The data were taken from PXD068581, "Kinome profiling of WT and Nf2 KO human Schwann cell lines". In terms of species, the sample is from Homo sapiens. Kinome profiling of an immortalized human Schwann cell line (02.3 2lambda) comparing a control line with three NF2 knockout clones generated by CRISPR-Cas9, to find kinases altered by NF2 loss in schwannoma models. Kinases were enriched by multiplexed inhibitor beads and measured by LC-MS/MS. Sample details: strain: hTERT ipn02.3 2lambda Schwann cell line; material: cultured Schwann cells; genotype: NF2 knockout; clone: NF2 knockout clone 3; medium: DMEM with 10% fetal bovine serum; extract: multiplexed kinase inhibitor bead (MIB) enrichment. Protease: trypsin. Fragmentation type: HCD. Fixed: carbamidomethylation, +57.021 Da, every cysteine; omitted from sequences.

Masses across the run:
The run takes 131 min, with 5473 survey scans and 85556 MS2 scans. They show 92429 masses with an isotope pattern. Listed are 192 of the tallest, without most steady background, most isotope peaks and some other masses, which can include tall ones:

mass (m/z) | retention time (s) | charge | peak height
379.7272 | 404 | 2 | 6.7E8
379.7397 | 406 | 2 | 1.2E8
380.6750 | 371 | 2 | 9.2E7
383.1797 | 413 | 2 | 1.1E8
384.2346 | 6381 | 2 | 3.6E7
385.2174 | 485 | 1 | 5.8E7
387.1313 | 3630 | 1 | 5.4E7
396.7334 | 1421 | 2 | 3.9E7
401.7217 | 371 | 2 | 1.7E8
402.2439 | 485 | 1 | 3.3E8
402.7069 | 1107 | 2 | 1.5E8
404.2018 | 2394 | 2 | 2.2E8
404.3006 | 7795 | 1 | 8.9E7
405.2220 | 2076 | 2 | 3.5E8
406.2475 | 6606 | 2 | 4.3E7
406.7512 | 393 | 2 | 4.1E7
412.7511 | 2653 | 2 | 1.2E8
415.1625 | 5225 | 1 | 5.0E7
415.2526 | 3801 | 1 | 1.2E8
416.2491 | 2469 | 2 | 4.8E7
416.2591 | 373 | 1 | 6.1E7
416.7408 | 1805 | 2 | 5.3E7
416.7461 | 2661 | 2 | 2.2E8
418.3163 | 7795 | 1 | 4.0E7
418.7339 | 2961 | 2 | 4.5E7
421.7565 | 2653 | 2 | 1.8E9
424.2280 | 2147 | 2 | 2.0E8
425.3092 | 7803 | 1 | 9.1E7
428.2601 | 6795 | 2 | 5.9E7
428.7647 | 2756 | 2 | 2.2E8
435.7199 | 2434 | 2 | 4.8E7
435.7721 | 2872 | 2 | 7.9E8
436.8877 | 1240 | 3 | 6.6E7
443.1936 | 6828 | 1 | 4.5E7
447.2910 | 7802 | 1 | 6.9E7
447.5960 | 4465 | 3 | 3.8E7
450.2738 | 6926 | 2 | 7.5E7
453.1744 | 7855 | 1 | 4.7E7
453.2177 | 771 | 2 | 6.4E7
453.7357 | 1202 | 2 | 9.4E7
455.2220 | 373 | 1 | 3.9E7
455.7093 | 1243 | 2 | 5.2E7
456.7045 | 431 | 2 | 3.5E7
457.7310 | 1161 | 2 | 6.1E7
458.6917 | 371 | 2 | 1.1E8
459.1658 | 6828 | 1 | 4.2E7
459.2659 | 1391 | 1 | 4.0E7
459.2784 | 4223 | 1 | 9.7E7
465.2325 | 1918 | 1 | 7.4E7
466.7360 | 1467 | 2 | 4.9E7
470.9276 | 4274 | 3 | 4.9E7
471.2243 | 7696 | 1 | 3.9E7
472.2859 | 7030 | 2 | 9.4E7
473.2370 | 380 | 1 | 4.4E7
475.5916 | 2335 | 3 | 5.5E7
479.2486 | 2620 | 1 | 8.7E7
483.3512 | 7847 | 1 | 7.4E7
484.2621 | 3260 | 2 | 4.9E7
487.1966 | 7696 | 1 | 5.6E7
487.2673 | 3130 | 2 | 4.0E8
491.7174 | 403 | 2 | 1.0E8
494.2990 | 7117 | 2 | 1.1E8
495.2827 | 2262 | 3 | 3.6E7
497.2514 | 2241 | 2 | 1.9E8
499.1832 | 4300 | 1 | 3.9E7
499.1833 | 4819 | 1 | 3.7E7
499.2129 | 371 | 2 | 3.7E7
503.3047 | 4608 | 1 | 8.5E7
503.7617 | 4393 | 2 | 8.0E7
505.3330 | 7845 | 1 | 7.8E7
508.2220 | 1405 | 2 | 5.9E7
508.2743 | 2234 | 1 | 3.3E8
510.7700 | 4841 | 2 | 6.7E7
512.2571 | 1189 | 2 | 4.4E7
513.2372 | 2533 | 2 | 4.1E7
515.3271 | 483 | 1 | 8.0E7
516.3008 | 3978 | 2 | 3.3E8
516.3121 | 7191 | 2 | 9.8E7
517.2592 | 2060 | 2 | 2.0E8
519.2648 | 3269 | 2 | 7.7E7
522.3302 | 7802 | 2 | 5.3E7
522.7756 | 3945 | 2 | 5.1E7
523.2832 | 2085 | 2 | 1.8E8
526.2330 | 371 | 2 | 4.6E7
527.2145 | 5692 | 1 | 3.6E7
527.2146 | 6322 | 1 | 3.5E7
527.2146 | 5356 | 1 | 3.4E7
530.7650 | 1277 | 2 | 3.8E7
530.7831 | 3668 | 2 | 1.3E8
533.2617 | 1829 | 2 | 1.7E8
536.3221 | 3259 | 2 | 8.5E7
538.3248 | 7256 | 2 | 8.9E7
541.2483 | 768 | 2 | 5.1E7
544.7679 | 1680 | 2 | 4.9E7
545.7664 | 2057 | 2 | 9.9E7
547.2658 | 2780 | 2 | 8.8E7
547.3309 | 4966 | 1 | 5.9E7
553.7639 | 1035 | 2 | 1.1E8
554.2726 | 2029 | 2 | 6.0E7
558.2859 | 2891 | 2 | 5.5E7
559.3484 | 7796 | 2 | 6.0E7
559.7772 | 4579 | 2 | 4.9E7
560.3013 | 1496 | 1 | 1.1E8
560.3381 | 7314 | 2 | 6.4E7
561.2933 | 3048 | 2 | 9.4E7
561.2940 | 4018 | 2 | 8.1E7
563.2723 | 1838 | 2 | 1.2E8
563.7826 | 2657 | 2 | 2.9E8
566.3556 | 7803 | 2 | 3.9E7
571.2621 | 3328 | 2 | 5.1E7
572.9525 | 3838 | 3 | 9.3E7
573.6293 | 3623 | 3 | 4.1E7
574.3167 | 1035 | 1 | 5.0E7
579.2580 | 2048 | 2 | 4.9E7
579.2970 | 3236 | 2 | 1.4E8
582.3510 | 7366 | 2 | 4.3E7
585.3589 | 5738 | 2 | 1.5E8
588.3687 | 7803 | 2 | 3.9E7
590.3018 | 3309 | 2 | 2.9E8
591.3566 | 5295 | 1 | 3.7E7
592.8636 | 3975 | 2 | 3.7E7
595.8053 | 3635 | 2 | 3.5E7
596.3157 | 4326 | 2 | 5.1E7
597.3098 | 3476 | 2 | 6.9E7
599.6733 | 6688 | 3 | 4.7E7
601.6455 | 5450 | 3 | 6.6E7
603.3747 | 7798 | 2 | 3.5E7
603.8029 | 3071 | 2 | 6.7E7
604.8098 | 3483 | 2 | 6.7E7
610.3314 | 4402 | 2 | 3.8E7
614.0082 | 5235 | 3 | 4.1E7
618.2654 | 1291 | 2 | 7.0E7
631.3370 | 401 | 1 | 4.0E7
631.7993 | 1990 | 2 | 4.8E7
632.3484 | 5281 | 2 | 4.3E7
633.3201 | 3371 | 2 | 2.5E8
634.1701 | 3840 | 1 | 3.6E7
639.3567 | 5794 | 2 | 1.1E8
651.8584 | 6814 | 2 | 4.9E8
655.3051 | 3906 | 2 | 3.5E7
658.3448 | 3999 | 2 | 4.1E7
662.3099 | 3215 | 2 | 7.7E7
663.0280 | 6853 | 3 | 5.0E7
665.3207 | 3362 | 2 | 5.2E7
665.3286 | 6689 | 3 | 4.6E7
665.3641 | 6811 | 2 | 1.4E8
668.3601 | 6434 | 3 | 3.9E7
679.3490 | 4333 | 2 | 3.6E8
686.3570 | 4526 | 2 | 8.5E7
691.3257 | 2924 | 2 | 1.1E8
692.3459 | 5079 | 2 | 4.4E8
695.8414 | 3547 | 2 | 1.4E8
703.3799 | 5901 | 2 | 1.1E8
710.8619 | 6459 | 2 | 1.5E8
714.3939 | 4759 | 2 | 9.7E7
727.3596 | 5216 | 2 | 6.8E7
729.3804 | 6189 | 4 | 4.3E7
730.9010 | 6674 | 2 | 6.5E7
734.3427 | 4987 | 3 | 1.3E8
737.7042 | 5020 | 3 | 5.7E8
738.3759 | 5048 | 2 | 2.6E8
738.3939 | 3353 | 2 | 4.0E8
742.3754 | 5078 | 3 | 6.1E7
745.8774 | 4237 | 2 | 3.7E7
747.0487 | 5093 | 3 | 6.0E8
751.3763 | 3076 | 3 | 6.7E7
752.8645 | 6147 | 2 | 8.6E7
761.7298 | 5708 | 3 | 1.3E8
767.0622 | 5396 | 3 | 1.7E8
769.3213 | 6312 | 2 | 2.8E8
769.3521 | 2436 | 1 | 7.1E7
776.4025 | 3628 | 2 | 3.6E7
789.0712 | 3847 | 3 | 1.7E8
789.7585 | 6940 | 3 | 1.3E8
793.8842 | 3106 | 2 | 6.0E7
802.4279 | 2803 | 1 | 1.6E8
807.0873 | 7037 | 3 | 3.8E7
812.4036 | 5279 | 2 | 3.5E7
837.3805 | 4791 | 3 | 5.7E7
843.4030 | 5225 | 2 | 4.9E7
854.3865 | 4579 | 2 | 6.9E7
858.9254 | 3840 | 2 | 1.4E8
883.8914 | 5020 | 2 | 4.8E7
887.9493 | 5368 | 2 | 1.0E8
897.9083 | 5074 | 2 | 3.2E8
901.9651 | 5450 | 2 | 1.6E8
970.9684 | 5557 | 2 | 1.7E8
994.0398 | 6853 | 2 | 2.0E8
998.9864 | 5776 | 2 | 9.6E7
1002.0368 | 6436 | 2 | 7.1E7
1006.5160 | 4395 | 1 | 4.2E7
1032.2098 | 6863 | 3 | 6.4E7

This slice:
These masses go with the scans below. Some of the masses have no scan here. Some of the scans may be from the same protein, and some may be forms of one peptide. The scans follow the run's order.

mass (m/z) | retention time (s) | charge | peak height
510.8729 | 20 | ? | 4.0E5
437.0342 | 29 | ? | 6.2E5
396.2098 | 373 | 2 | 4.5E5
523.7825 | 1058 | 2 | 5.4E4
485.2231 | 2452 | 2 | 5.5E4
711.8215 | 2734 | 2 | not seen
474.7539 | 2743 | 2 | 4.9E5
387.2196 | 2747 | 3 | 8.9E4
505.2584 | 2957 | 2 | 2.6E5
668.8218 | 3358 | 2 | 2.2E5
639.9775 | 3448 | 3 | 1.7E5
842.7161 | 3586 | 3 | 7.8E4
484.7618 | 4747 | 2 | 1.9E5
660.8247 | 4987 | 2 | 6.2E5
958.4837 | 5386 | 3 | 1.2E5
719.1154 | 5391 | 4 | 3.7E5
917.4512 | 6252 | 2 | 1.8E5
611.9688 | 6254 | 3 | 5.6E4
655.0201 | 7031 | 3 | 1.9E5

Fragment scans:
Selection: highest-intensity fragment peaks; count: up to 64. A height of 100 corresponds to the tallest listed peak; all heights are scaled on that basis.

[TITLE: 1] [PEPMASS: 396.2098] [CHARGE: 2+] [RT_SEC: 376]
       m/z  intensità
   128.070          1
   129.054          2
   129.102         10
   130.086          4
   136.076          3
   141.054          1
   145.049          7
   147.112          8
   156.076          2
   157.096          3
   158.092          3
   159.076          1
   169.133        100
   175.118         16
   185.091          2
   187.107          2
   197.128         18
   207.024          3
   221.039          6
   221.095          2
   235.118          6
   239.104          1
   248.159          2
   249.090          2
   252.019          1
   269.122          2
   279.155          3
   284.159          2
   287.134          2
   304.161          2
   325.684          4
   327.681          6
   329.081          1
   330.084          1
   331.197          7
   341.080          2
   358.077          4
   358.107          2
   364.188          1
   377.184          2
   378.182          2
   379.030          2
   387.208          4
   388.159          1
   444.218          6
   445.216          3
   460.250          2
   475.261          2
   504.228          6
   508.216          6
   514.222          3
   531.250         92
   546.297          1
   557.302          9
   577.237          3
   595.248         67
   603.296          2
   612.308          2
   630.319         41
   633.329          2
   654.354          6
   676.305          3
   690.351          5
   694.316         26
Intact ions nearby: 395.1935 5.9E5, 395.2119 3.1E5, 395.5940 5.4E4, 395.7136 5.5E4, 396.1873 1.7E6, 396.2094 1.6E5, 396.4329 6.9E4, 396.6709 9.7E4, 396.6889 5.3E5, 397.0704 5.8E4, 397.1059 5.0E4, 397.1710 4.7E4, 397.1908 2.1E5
Candidate: HPPSPTR
Probability: 90%
From: Extracellular matrix protein 1 (ECM1, Q16610)
What each peak is:
mz,ion
158.092,y1-NH3
175.118,y1
235.118,b2
279.155,y5^2
327.681,y6^2
387.208,prec-H2O^2
460.250,y4
557.302,y5
654.354,y6

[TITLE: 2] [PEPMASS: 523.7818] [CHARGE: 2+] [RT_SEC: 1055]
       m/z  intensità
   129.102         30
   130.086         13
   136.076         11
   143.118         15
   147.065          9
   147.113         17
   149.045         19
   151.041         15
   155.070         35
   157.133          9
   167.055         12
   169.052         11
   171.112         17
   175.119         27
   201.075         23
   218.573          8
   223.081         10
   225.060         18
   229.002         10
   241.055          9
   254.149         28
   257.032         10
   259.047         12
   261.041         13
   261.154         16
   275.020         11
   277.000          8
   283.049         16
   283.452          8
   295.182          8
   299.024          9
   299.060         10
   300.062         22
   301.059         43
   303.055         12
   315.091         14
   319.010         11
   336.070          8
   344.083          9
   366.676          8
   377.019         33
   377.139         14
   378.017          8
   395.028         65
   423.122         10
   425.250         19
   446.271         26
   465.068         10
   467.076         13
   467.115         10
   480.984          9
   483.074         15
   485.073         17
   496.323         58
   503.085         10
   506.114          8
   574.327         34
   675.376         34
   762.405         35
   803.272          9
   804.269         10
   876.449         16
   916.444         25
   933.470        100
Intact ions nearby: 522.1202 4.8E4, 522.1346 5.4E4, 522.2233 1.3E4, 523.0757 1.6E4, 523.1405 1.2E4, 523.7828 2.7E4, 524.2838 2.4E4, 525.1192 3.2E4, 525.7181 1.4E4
Candidate: IGNSTQATVR
Probability: 99%
From: Atlastin-3 (ATL3, Q6DD88)
What each peak is:
mz,ion
143.118,a2
171.112,b2
175.119,y1
446.271,y4
574.327,y5
675.376,y6
762.405,y7
876.449,y8
916.444,y9-NH3
933.470,y9

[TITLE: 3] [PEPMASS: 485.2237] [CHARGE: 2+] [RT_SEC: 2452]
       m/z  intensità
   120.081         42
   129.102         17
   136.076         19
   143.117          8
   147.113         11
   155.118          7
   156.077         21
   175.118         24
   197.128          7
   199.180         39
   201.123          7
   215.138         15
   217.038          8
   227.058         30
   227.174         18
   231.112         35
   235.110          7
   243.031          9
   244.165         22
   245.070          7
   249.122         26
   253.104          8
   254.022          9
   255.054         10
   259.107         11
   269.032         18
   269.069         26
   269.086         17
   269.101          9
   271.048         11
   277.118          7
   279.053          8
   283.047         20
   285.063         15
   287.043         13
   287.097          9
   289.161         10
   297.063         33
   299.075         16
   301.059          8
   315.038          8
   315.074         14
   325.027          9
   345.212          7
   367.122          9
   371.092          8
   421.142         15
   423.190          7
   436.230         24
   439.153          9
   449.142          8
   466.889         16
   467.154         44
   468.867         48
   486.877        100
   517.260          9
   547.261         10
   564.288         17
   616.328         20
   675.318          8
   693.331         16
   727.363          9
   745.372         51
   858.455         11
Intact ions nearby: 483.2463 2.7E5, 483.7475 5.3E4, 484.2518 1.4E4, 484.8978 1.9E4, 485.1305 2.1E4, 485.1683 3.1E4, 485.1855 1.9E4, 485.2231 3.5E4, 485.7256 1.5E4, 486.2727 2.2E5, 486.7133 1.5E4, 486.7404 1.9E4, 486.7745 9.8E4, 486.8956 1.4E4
Candidate: EFEQFNR
Probability: 99%
From: Syndetin (VPS50, Q96JG6)
What each peak is:
mz,ion
120.081,immonium F
175.118,y1
249.122,a2
259.107,b2-H2O
277.118,b2
289.161,y2
436.230,y3
547.261,y4-NH3
564.288,y4
675.318,y5-H2O
693.331,y5

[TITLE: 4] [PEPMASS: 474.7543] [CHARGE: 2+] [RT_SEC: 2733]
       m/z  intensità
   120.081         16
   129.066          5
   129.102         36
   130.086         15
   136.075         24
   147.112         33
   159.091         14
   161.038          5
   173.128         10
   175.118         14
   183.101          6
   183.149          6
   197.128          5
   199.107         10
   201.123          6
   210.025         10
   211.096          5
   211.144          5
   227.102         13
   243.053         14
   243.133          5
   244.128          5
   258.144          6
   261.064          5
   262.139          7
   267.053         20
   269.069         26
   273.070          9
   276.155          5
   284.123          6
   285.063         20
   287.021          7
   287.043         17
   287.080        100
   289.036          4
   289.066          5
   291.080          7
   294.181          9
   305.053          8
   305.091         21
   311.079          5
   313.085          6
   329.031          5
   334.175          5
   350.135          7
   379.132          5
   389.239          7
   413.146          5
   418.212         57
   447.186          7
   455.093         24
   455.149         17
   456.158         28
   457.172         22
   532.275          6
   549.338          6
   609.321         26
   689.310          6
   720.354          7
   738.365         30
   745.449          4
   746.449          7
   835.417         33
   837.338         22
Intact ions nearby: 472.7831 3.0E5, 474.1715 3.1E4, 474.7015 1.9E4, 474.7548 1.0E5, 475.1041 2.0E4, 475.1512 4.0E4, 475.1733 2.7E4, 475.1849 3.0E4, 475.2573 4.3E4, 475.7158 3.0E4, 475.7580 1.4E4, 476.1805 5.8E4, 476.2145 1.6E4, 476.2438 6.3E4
Candidate: LPEGYLEK
Probability: 99%
From: Cyclin-dependent kinase 16 (CDK16, Q00536)
What each peak is:
mz,ion
129.102,y1-H2O
130.086,y1-NH3
136.075,immonium Y
147.112,y1
183.149,a2
211.144,b2
258.144,y2-H2O
276.155,y2
284.123,PEG internal
334.175,GYL internal
350.135,EGY internal
389.239,y3
418.212,y7^2
447.186,PEGY internal
609.321,y5
689.310,PEGYLE internal
720.354,y6-H2O
738.365,y6
835.417,y7

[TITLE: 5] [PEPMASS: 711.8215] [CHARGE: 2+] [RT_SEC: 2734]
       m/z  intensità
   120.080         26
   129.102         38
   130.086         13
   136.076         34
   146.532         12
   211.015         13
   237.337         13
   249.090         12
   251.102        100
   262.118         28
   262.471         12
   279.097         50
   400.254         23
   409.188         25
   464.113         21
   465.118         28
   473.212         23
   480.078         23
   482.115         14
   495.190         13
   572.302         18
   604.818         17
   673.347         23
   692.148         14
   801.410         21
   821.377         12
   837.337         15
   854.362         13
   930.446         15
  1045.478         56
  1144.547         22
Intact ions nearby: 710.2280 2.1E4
Candidate: DYVDEQTGDGPVK
Probability: 99%
From: Syndetin (VPS50, Q96JG6)
What each peak is:
mz,ion
129.102,y1-H2O
130.086,y1-NH3
136.076,immonium Y
251.102,a2
279.097,b2
400.254,y4
572.302,y6
673.347,y7
801.410,y8
930.446,y9
1045.478,y10
1144.547,y11

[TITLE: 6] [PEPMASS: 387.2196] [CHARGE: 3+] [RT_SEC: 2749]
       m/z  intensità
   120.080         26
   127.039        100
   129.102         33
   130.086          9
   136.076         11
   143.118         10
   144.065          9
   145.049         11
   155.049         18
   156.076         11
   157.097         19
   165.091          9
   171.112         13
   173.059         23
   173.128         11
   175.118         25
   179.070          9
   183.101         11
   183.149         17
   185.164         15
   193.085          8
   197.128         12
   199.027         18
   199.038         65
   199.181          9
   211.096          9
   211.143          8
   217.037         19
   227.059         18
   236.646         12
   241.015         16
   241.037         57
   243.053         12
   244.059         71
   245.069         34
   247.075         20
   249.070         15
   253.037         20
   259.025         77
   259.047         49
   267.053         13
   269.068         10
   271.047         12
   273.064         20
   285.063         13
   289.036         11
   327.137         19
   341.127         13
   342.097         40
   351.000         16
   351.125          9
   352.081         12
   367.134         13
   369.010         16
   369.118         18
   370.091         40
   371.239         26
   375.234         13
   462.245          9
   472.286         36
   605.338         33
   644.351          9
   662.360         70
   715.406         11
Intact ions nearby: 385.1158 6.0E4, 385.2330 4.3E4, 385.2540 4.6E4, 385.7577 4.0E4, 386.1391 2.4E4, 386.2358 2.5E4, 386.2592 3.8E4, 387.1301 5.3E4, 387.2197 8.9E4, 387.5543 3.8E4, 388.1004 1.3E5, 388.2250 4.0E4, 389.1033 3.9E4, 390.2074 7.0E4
Candidate: SPIFDKPLSR
Probability: 50%
Close rivals: other - 50%
From: Cyclin-dependent kinase 16 (CDK16, Q00536), if the peptide is right
What each peak is:
mz,ion
120.080,immonium F
157.097,a2
175.118,y1
236.646,y4^2
375.234,y3
472.286,y4
715.406,y6

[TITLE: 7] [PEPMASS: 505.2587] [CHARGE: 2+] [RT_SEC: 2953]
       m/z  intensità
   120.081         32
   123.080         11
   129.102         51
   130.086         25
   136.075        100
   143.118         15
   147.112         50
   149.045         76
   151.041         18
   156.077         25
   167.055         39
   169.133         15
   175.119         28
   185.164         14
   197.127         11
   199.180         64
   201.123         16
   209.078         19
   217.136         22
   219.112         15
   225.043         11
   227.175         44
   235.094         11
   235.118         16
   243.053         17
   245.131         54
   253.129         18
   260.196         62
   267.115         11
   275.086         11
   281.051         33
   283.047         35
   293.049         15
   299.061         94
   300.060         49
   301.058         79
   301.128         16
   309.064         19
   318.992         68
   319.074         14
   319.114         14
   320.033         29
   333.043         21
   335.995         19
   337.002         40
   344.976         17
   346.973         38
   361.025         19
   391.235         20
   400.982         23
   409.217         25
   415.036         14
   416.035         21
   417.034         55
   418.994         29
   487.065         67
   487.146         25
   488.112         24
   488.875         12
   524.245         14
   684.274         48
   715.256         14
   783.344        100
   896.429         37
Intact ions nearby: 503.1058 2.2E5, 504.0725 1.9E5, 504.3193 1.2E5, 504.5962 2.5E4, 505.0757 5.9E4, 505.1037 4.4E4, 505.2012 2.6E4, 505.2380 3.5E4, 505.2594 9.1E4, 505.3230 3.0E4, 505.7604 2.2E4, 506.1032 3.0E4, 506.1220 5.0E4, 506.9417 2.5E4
Candidate: ILVCDAYR
Probability: 99%
From: Coatomer subunit beta (COPB1, P53618)
What each peak is:
mz,ion
136.075,immonium Y
175.119,y1
199.180,a2
227.175,b2
409.217,y3
524.245,y4
684.274,y5
783.344,y6
896.429,y7

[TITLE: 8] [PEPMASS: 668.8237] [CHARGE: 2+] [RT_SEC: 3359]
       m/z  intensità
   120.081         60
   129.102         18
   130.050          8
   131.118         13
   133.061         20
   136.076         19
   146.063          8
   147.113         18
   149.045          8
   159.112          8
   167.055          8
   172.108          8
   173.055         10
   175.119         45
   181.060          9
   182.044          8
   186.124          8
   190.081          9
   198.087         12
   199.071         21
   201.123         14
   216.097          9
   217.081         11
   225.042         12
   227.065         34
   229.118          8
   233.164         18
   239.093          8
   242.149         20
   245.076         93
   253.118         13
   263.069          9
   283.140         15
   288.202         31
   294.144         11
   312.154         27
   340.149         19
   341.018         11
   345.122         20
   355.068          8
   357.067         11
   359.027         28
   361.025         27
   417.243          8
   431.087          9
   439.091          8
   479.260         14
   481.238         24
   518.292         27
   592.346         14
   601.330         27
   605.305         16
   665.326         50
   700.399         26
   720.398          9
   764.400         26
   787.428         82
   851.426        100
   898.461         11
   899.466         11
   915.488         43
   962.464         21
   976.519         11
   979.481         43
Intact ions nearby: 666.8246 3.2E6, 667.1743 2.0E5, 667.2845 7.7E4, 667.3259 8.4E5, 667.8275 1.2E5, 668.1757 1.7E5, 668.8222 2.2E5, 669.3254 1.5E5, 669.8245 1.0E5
Candidate: EDIQSVM[+15.9949]TEIR
Probability: 99%
From: Coatomer subunit beta (COPB1, P53618)
What each peak is:
mz,ion
175.119,y1
217.081,a2
227.065,b2-H2O
245.076,b2
288.202,y2
340.149,b3-H2O
417.243,y3
481.238,y8-H2O^2
518.292,y4
601.330,y5-CH4SO
665.326,y5
700.399,y6-CH4SO
764.400,y6
787.428,y7-CH4SO
851.426,y7
915.488,y8-CH4SO
962.464,y8-NH3
979.481,y8

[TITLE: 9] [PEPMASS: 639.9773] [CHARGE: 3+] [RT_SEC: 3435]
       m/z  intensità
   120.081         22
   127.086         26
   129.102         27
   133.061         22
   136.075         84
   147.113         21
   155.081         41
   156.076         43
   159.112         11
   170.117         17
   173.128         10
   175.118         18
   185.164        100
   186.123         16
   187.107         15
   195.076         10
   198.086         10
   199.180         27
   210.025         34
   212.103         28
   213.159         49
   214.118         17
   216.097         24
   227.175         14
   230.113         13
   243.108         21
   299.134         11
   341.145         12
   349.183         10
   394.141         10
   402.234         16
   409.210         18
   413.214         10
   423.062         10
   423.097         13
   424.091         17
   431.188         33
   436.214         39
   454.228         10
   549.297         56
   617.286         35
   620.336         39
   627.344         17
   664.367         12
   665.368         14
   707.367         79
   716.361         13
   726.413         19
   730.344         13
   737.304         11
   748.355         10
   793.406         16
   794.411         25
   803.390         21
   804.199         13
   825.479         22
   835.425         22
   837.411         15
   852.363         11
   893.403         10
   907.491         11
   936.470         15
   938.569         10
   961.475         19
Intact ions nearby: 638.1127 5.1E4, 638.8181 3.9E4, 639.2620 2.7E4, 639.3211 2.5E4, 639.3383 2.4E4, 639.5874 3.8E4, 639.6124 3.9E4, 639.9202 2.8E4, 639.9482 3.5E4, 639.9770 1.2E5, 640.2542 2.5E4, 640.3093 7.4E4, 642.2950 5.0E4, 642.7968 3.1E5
Candidate: LVTEM[+15.9949]GTYATQSALSSSR
Probability: 99%
From: Coatomer subunit beta (COPB1, P53618)
What each peak is:
mz,ion
136.075,immonium Y
175.118,y1
185.164,a2
213.159,b2
349.183,y3
409.210,y8-H2O^2
436.214,y4
549.297,y5
620.336,y6
707.367,y7
730.344,b7-H2O
748.355,b7
835.425,y8
893.403,b8-H2O
936.470,y9

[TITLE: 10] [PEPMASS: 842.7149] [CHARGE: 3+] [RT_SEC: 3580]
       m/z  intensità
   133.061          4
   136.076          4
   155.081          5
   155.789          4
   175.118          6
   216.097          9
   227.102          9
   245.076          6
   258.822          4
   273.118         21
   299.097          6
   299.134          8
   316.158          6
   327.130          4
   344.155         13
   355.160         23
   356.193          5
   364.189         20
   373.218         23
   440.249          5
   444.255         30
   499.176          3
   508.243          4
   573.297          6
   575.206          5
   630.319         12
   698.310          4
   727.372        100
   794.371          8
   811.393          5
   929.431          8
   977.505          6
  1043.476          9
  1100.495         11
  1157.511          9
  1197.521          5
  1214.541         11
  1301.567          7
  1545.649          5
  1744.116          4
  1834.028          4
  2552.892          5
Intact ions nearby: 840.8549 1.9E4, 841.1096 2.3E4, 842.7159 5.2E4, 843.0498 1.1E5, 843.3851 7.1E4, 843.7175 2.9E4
Candidate: TNGAPEQIGLDESGGGGGSDPGEAPTR
Probability: 99%
From: Cyclin-dependent kinase 16 (CDK16, Q00536)
What each peak is:
mz,ion
155.081,PG internal
175.118,y1
216.097,b2
227.102,PE internal
245.076,DE internal
273.118,b3
316.158,a4
327.130,b4-NH3
344.155,b4
355.160,PEQ internal
356.193,y3-NH3
364.189,y7^2
373.218,y3
444.255,y4
573.297,y5
630.319,y6
698.310,b7
727.372,y7
794.371,b8-NH3
811.393,b8
929.431,y9
1043.476,y11
1100.495,y12
1157.511,y13
1197.521,y14-NH3
1214.541,y14
1301.567,y15
1545.649,y17

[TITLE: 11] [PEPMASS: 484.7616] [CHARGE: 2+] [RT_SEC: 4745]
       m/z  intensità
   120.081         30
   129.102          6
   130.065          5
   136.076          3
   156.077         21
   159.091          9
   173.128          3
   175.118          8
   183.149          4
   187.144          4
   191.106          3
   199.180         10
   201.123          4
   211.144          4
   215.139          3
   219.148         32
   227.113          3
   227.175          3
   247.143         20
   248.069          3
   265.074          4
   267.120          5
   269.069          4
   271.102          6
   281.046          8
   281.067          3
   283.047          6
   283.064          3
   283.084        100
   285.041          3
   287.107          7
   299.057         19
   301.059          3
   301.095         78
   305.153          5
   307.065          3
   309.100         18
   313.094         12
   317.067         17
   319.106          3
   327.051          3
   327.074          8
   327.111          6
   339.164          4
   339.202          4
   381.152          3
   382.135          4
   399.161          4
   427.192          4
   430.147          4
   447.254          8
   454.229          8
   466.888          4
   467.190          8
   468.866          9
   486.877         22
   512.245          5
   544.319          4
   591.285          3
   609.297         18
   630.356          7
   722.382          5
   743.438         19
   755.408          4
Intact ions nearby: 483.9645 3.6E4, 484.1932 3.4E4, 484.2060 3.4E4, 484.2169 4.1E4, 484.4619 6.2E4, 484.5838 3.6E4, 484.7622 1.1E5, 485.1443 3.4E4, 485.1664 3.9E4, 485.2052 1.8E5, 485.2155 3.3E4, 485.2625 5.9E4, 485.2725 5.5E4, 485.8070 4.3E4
Candidate: FVLPLQDH
Probability: 99%
From: Coatomer subunit beta (COPB1, P53618)
What each peak is:
mz,ion
120.081,immonium F
156.077,y1
219.148,a2
247.143,b2
271.102,y2
305.153,y5^2
339.202,PLQ internal
381.152,y3-H2O
382.135,y3-NH3
399.161,y3
454.229,PLQD internal
512.245,y4
591.285,y5-H2O
609.297,y5
722.382,y6

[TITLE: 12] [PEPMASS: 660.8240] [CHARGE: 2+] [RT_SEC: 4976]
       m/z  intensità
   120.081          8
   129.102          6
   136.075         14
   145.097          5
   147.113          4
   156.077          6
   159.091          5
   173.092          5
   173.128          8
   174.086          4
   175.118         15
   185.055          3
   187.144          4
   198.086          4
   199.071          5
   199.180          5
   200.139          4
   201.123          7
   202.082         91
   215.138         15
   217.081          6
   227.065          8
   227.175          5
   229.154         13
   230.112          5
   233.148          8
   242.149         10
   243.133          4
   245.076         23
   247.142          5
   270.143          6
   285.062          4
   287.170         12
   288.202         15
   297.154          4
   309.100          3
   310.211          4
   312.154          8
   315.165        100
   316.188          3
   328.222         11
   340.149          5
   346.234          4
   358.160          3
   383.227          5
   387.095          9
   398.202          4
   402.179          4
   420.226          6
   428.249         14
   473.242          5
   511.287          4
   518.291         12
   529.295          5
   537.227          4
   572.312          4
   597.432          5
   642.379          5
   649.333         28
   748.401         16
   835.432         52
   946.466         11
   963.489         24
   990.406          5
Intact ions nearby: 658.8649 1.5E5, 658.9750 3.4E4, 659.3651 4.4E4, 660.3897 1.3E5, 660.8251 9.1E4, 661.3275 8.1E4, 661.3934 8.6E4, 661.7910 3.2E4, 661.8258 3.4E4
Against scan 8, this peptide measures about 16.00 Da lighter. The peaks in common include scan 8's b2, y1, y2 and y4. Shifted by that mass: scan 8's y5 to 649.333, y6 to 748.401, y7 to 835.432, y8 to 963.489.
Candidate: EDIQSVMTEIR
Probability: 99%
From: Coatomer subunit beta (COPB1, P53618)
What each peak is:
mz,ion
175.118,y1
217.081,a2
227.065,b2-H2O
245.076,b2
288.202,y2
297.154,QSV-H2O internal
315.165,QSV internal
340.149,b3-H2O
358.160,b3
428.249,IQSV internal
473.242,y8-H2O^2
518.291,y4
649.333,y5
748.401,y6
835.432,y7
946.466,y8-NH3
963.489,y8

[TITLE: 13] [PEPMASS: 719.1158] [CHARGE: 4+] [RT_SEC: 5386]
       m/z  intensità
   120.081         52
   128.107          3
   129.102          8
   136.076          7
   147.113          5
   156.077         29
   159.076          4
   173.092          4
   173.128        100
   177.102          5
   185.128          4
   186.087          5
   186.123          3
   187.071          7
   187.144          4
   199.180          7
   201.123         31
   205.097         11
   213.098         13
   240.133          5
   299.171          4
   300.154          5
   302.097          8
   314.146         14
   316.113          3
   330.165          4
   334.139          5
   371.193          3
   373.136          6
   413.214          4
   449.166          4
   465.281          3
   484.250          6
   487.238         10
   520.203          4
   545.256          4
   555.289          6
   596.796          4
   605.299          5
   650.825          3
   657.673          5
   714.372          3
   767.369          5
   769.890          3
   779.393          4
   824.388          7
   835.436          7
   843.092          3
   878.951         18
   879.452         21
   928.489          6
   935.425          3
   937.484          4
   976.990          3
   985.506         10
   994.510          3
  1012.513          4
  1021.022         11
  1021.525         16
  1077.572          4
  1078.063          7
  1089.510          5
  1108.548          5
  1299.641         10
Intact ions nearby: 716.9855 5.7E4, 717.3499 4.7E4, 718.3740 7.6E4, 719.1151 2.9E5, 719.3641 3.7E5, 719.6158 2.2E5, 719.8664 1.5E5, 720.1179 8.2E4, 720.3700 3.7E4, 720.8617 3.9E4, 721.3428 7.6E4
Candidate: SIFGEDALANVSIEKPIHQGPDAAVTGH
Probability: 99%
From: Coatomer subunit beta (COPB1, P53618)
What each peak is:
mz,ion
120.081,immonium F
156.077,y1
159.076,TG internal
173.128,a2
177.102,FG-CO internal
185.128,AL internal
186.087,AN internal
187.071,GE internal
201.123,b2
205.097,FG internal
213.098,y2
299.171,LAN internal
300.154,DAL internal
302.097,GED internal
314.146,y3
316.113,EDA internal
330.165,SIE internal
334.139,FGE internal
371.193,DALA internal
373.136,GEDA internal
413.214,y4
449.166,FGED internal
484.250,y5
545.256,y11^2
555.289,y6
714.372,y14^2
767.369,y8
769.890,y15-H2O^2
779.393,b15-NH3^2
824.388,y9
835.436,y16^2
878.951,y17^2
879.452,y17^2 M+1
928.489,y18^2
935.425,y10-NH3
976.990,y19-NH3^2
985.506,y19^2
1012.513,y20-NH3^2
1021.022,y20^2
1021.525,y20^2 M+1
1077.572,y21^2
1089.510,y11
1299.641,y13

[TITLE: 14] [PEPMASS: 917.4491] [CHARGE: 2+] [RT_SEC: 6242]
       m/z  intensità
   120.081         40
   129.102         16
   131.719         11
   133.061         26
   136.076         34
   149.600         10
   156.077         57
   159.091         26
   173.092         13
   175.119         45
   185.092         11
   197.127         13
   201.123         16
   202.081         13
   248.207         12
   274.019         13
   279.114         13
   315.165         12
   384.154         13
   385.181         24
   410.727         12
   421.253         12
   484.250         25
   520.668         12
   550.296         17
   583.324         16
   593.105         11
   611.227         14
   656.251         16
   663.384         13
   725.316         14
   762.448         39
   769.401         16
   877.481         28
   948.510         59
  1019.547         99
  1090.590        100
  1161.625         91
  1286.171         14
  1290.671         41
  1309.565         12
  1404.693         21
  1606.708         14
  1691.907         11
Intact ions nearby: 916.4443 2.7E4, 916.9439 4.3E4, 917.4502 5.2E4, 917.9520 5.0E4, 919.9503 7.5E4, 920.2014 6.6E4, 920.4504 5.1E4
Candidate: LSDNNEAAAADVLEFVR
Probability: 99%
From: Coatomer subunit beta (COPB1, P53618)
What each peak is:
mz,ion
120.081,immonium F
175.119,y1
201.123,b2
421.253,y3
550.296,y4
656.251,b6-NH3
663.384,y5
762.448,y6
877.481,y7
948.510,y8
1019.547,y9
1090.590,y10
1161.625,y11
1290.671,y12
1404.693,y13

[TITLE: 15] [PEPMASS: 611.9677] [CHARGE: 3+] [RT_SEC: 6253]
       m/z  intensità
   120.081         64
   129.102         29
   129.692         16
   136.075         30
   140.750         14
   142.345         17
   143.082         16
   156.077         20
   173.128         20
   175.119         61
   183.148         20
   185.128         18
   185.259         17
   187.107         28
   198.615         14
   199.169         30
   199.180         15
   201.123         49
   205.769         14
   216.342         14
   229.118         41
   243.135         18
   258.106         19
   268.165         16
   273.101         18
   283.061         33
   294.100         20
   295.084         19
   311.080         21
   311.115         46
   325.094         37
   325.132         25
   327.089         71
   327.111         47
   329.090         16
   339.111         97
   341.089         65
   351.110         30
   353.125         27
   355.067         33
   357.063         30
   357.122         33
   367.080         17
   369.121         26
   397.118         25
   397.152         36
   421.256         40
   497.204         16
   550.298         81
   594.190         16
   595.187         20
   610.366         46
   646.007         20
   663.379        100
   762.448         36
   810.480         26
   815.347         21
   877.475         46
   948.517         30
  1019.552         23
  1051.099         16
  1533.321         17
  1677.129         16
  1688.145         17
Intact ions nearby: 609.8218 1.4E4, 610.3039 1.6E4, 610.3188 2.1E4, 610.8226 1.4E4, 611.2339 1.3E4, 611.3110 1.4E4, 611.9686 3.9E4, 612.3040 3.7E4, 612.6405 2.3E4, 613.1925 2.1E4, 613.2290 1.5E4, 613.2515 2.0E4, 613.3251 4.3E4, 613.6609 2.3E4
Same neutral mass as scan 14, in a different charge state and at about the same time. Shared peaks include scan 14's y1, y3, y4, y5, y6, y7, y8 and y9.
Candidate: LSDNNEAAAADVLEFVR
Probability: 99%
From: Coatomer subunit beta (COPB1, P53618)
What each peak is:
mz,ion
120.081,immonium F
173.128,a2
175.119,y1
201.123,b2
258.106,AAD internal
421.256,y3
550.298,y4
663.379,y5
762.448,y6
815.347,b8
877.475,y7
948.517,y8
1019.552,y9

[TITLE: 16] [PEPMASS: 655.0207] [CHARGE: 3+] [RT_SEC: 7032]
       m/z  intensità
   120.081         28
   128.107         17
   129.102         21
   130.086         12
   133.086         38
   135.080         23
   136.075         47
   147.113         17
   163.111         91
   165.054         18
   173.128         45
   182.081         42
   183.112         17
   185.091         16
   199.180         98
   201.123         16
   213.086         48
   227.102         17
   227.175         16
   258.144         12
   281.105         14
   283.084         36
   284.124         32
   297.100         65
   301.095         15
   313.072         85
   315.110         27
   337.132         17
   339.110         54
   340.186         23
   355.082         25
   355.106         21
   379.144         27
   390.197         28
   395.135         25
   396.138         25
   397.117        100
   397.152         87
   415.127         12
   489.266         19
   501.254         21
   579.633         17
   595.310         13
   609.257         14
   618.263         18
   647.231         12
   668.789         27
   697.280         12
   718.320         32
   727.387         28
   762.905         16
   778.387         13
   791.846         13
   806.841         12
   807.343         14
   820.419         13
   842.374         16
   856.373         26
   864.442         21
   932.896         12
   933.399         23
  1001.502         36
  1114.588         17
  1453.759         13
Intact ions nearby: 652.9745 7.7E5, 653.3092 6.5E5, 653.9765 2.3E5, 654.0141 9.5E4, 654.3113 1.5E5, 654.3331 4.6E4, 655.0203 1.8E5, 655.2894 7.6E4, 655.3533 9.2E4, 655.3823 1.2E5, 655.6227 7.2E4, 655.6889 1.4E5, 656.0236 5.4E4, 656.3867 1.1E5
Candidate: LIPDAPELIHDFLVNEK
Probability: 99%
From: Coatomer subunit beta (COPB1, P53618)
What each peak is:
mz,ion
120.081,immonium F
129.102,y1-H2O
130.086,y1-NH3
147.113,y1
199.180,a2
227.175,b2
258.144,y2-H2O
284.124,PDA internal
340.186,PEL internal
390.197,y3
489.266,y4
501.254,y8^2
579.633,y15^3
727.387,y12^2
762.905,y13^2
820.419,y14^2
864.442,y7
1001.502,y8
1114.588,y9
1453.759,y12

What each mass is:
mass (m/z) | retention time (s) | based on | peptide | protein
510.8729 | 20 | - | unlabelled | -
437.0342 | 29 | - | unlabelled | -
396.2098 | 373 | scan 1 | HPPSPTR | ECM1
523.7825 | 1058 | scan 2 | IGNSTQATVR | ATL3
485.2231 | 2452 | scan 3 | EFEQFNR | VPS50
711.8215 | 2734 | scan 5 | DYVDEQTGDGPVK | VPS50
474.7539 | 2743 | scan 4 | LPEGYLEK | CDK16
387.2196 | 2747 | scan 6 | SPIFDKPLSR (uncertain) | CDK16, if the peptide is right
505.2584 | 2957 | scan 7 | ILVCDAYR | COPB1
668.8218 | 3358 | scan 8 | EDIQSVM[+15.9949]TEIR | COPB1
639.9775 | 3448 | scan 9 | LVTEM[+15.9949]GTYATQSALSSSR | COPB1
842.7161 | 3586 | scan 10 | TNGAPEQIGLDESGGGGGSDPGEAPTR | CDK16
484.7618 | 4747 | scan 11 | FVLPLQDH | COPB1
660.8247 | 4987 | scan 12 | EDIQSVMTEIR | COPB1
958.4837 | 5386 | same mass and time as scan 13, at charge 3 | SIFGEDALANVSIEKPIHQGPDAAVTGH | COPB1
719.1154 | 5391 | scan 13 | SIFGEDALANVSIEKPIHQGPDAAVTGH | COPB1
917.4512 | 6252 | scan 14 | LSDNNEAAAADVLEFVR | COPB1
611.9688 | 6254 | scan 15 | LSDNNEAAAADVLEFVR | COPB1
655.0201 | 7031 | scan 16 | LIPDAPELIHDFLVNEK | COPB1

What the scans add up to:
- Scans 3 and 5: 2 peptides of Syndetin (VPS50, Q96JG6). These scans cover residues 570-582 and 822-828 of its 964 residues.
- Scans 4 and 10: 2 peptides of Cyclin-dependent kinase 16 (CDK16, Q00536). These scans cover residues 24-50 and 126-133 of its 496 residues. Scan 6 may belong here too.
- Scans 7, 8, 9, 11, 12, 13, 14, 15 and 16: 7 peptides of Coatomer subunit beta (COPB1, P53618). These scans cover residues 65-72, 99-106, 169-185, 409-425, 470-480, 514-531 and 899-926 of its 953 residues.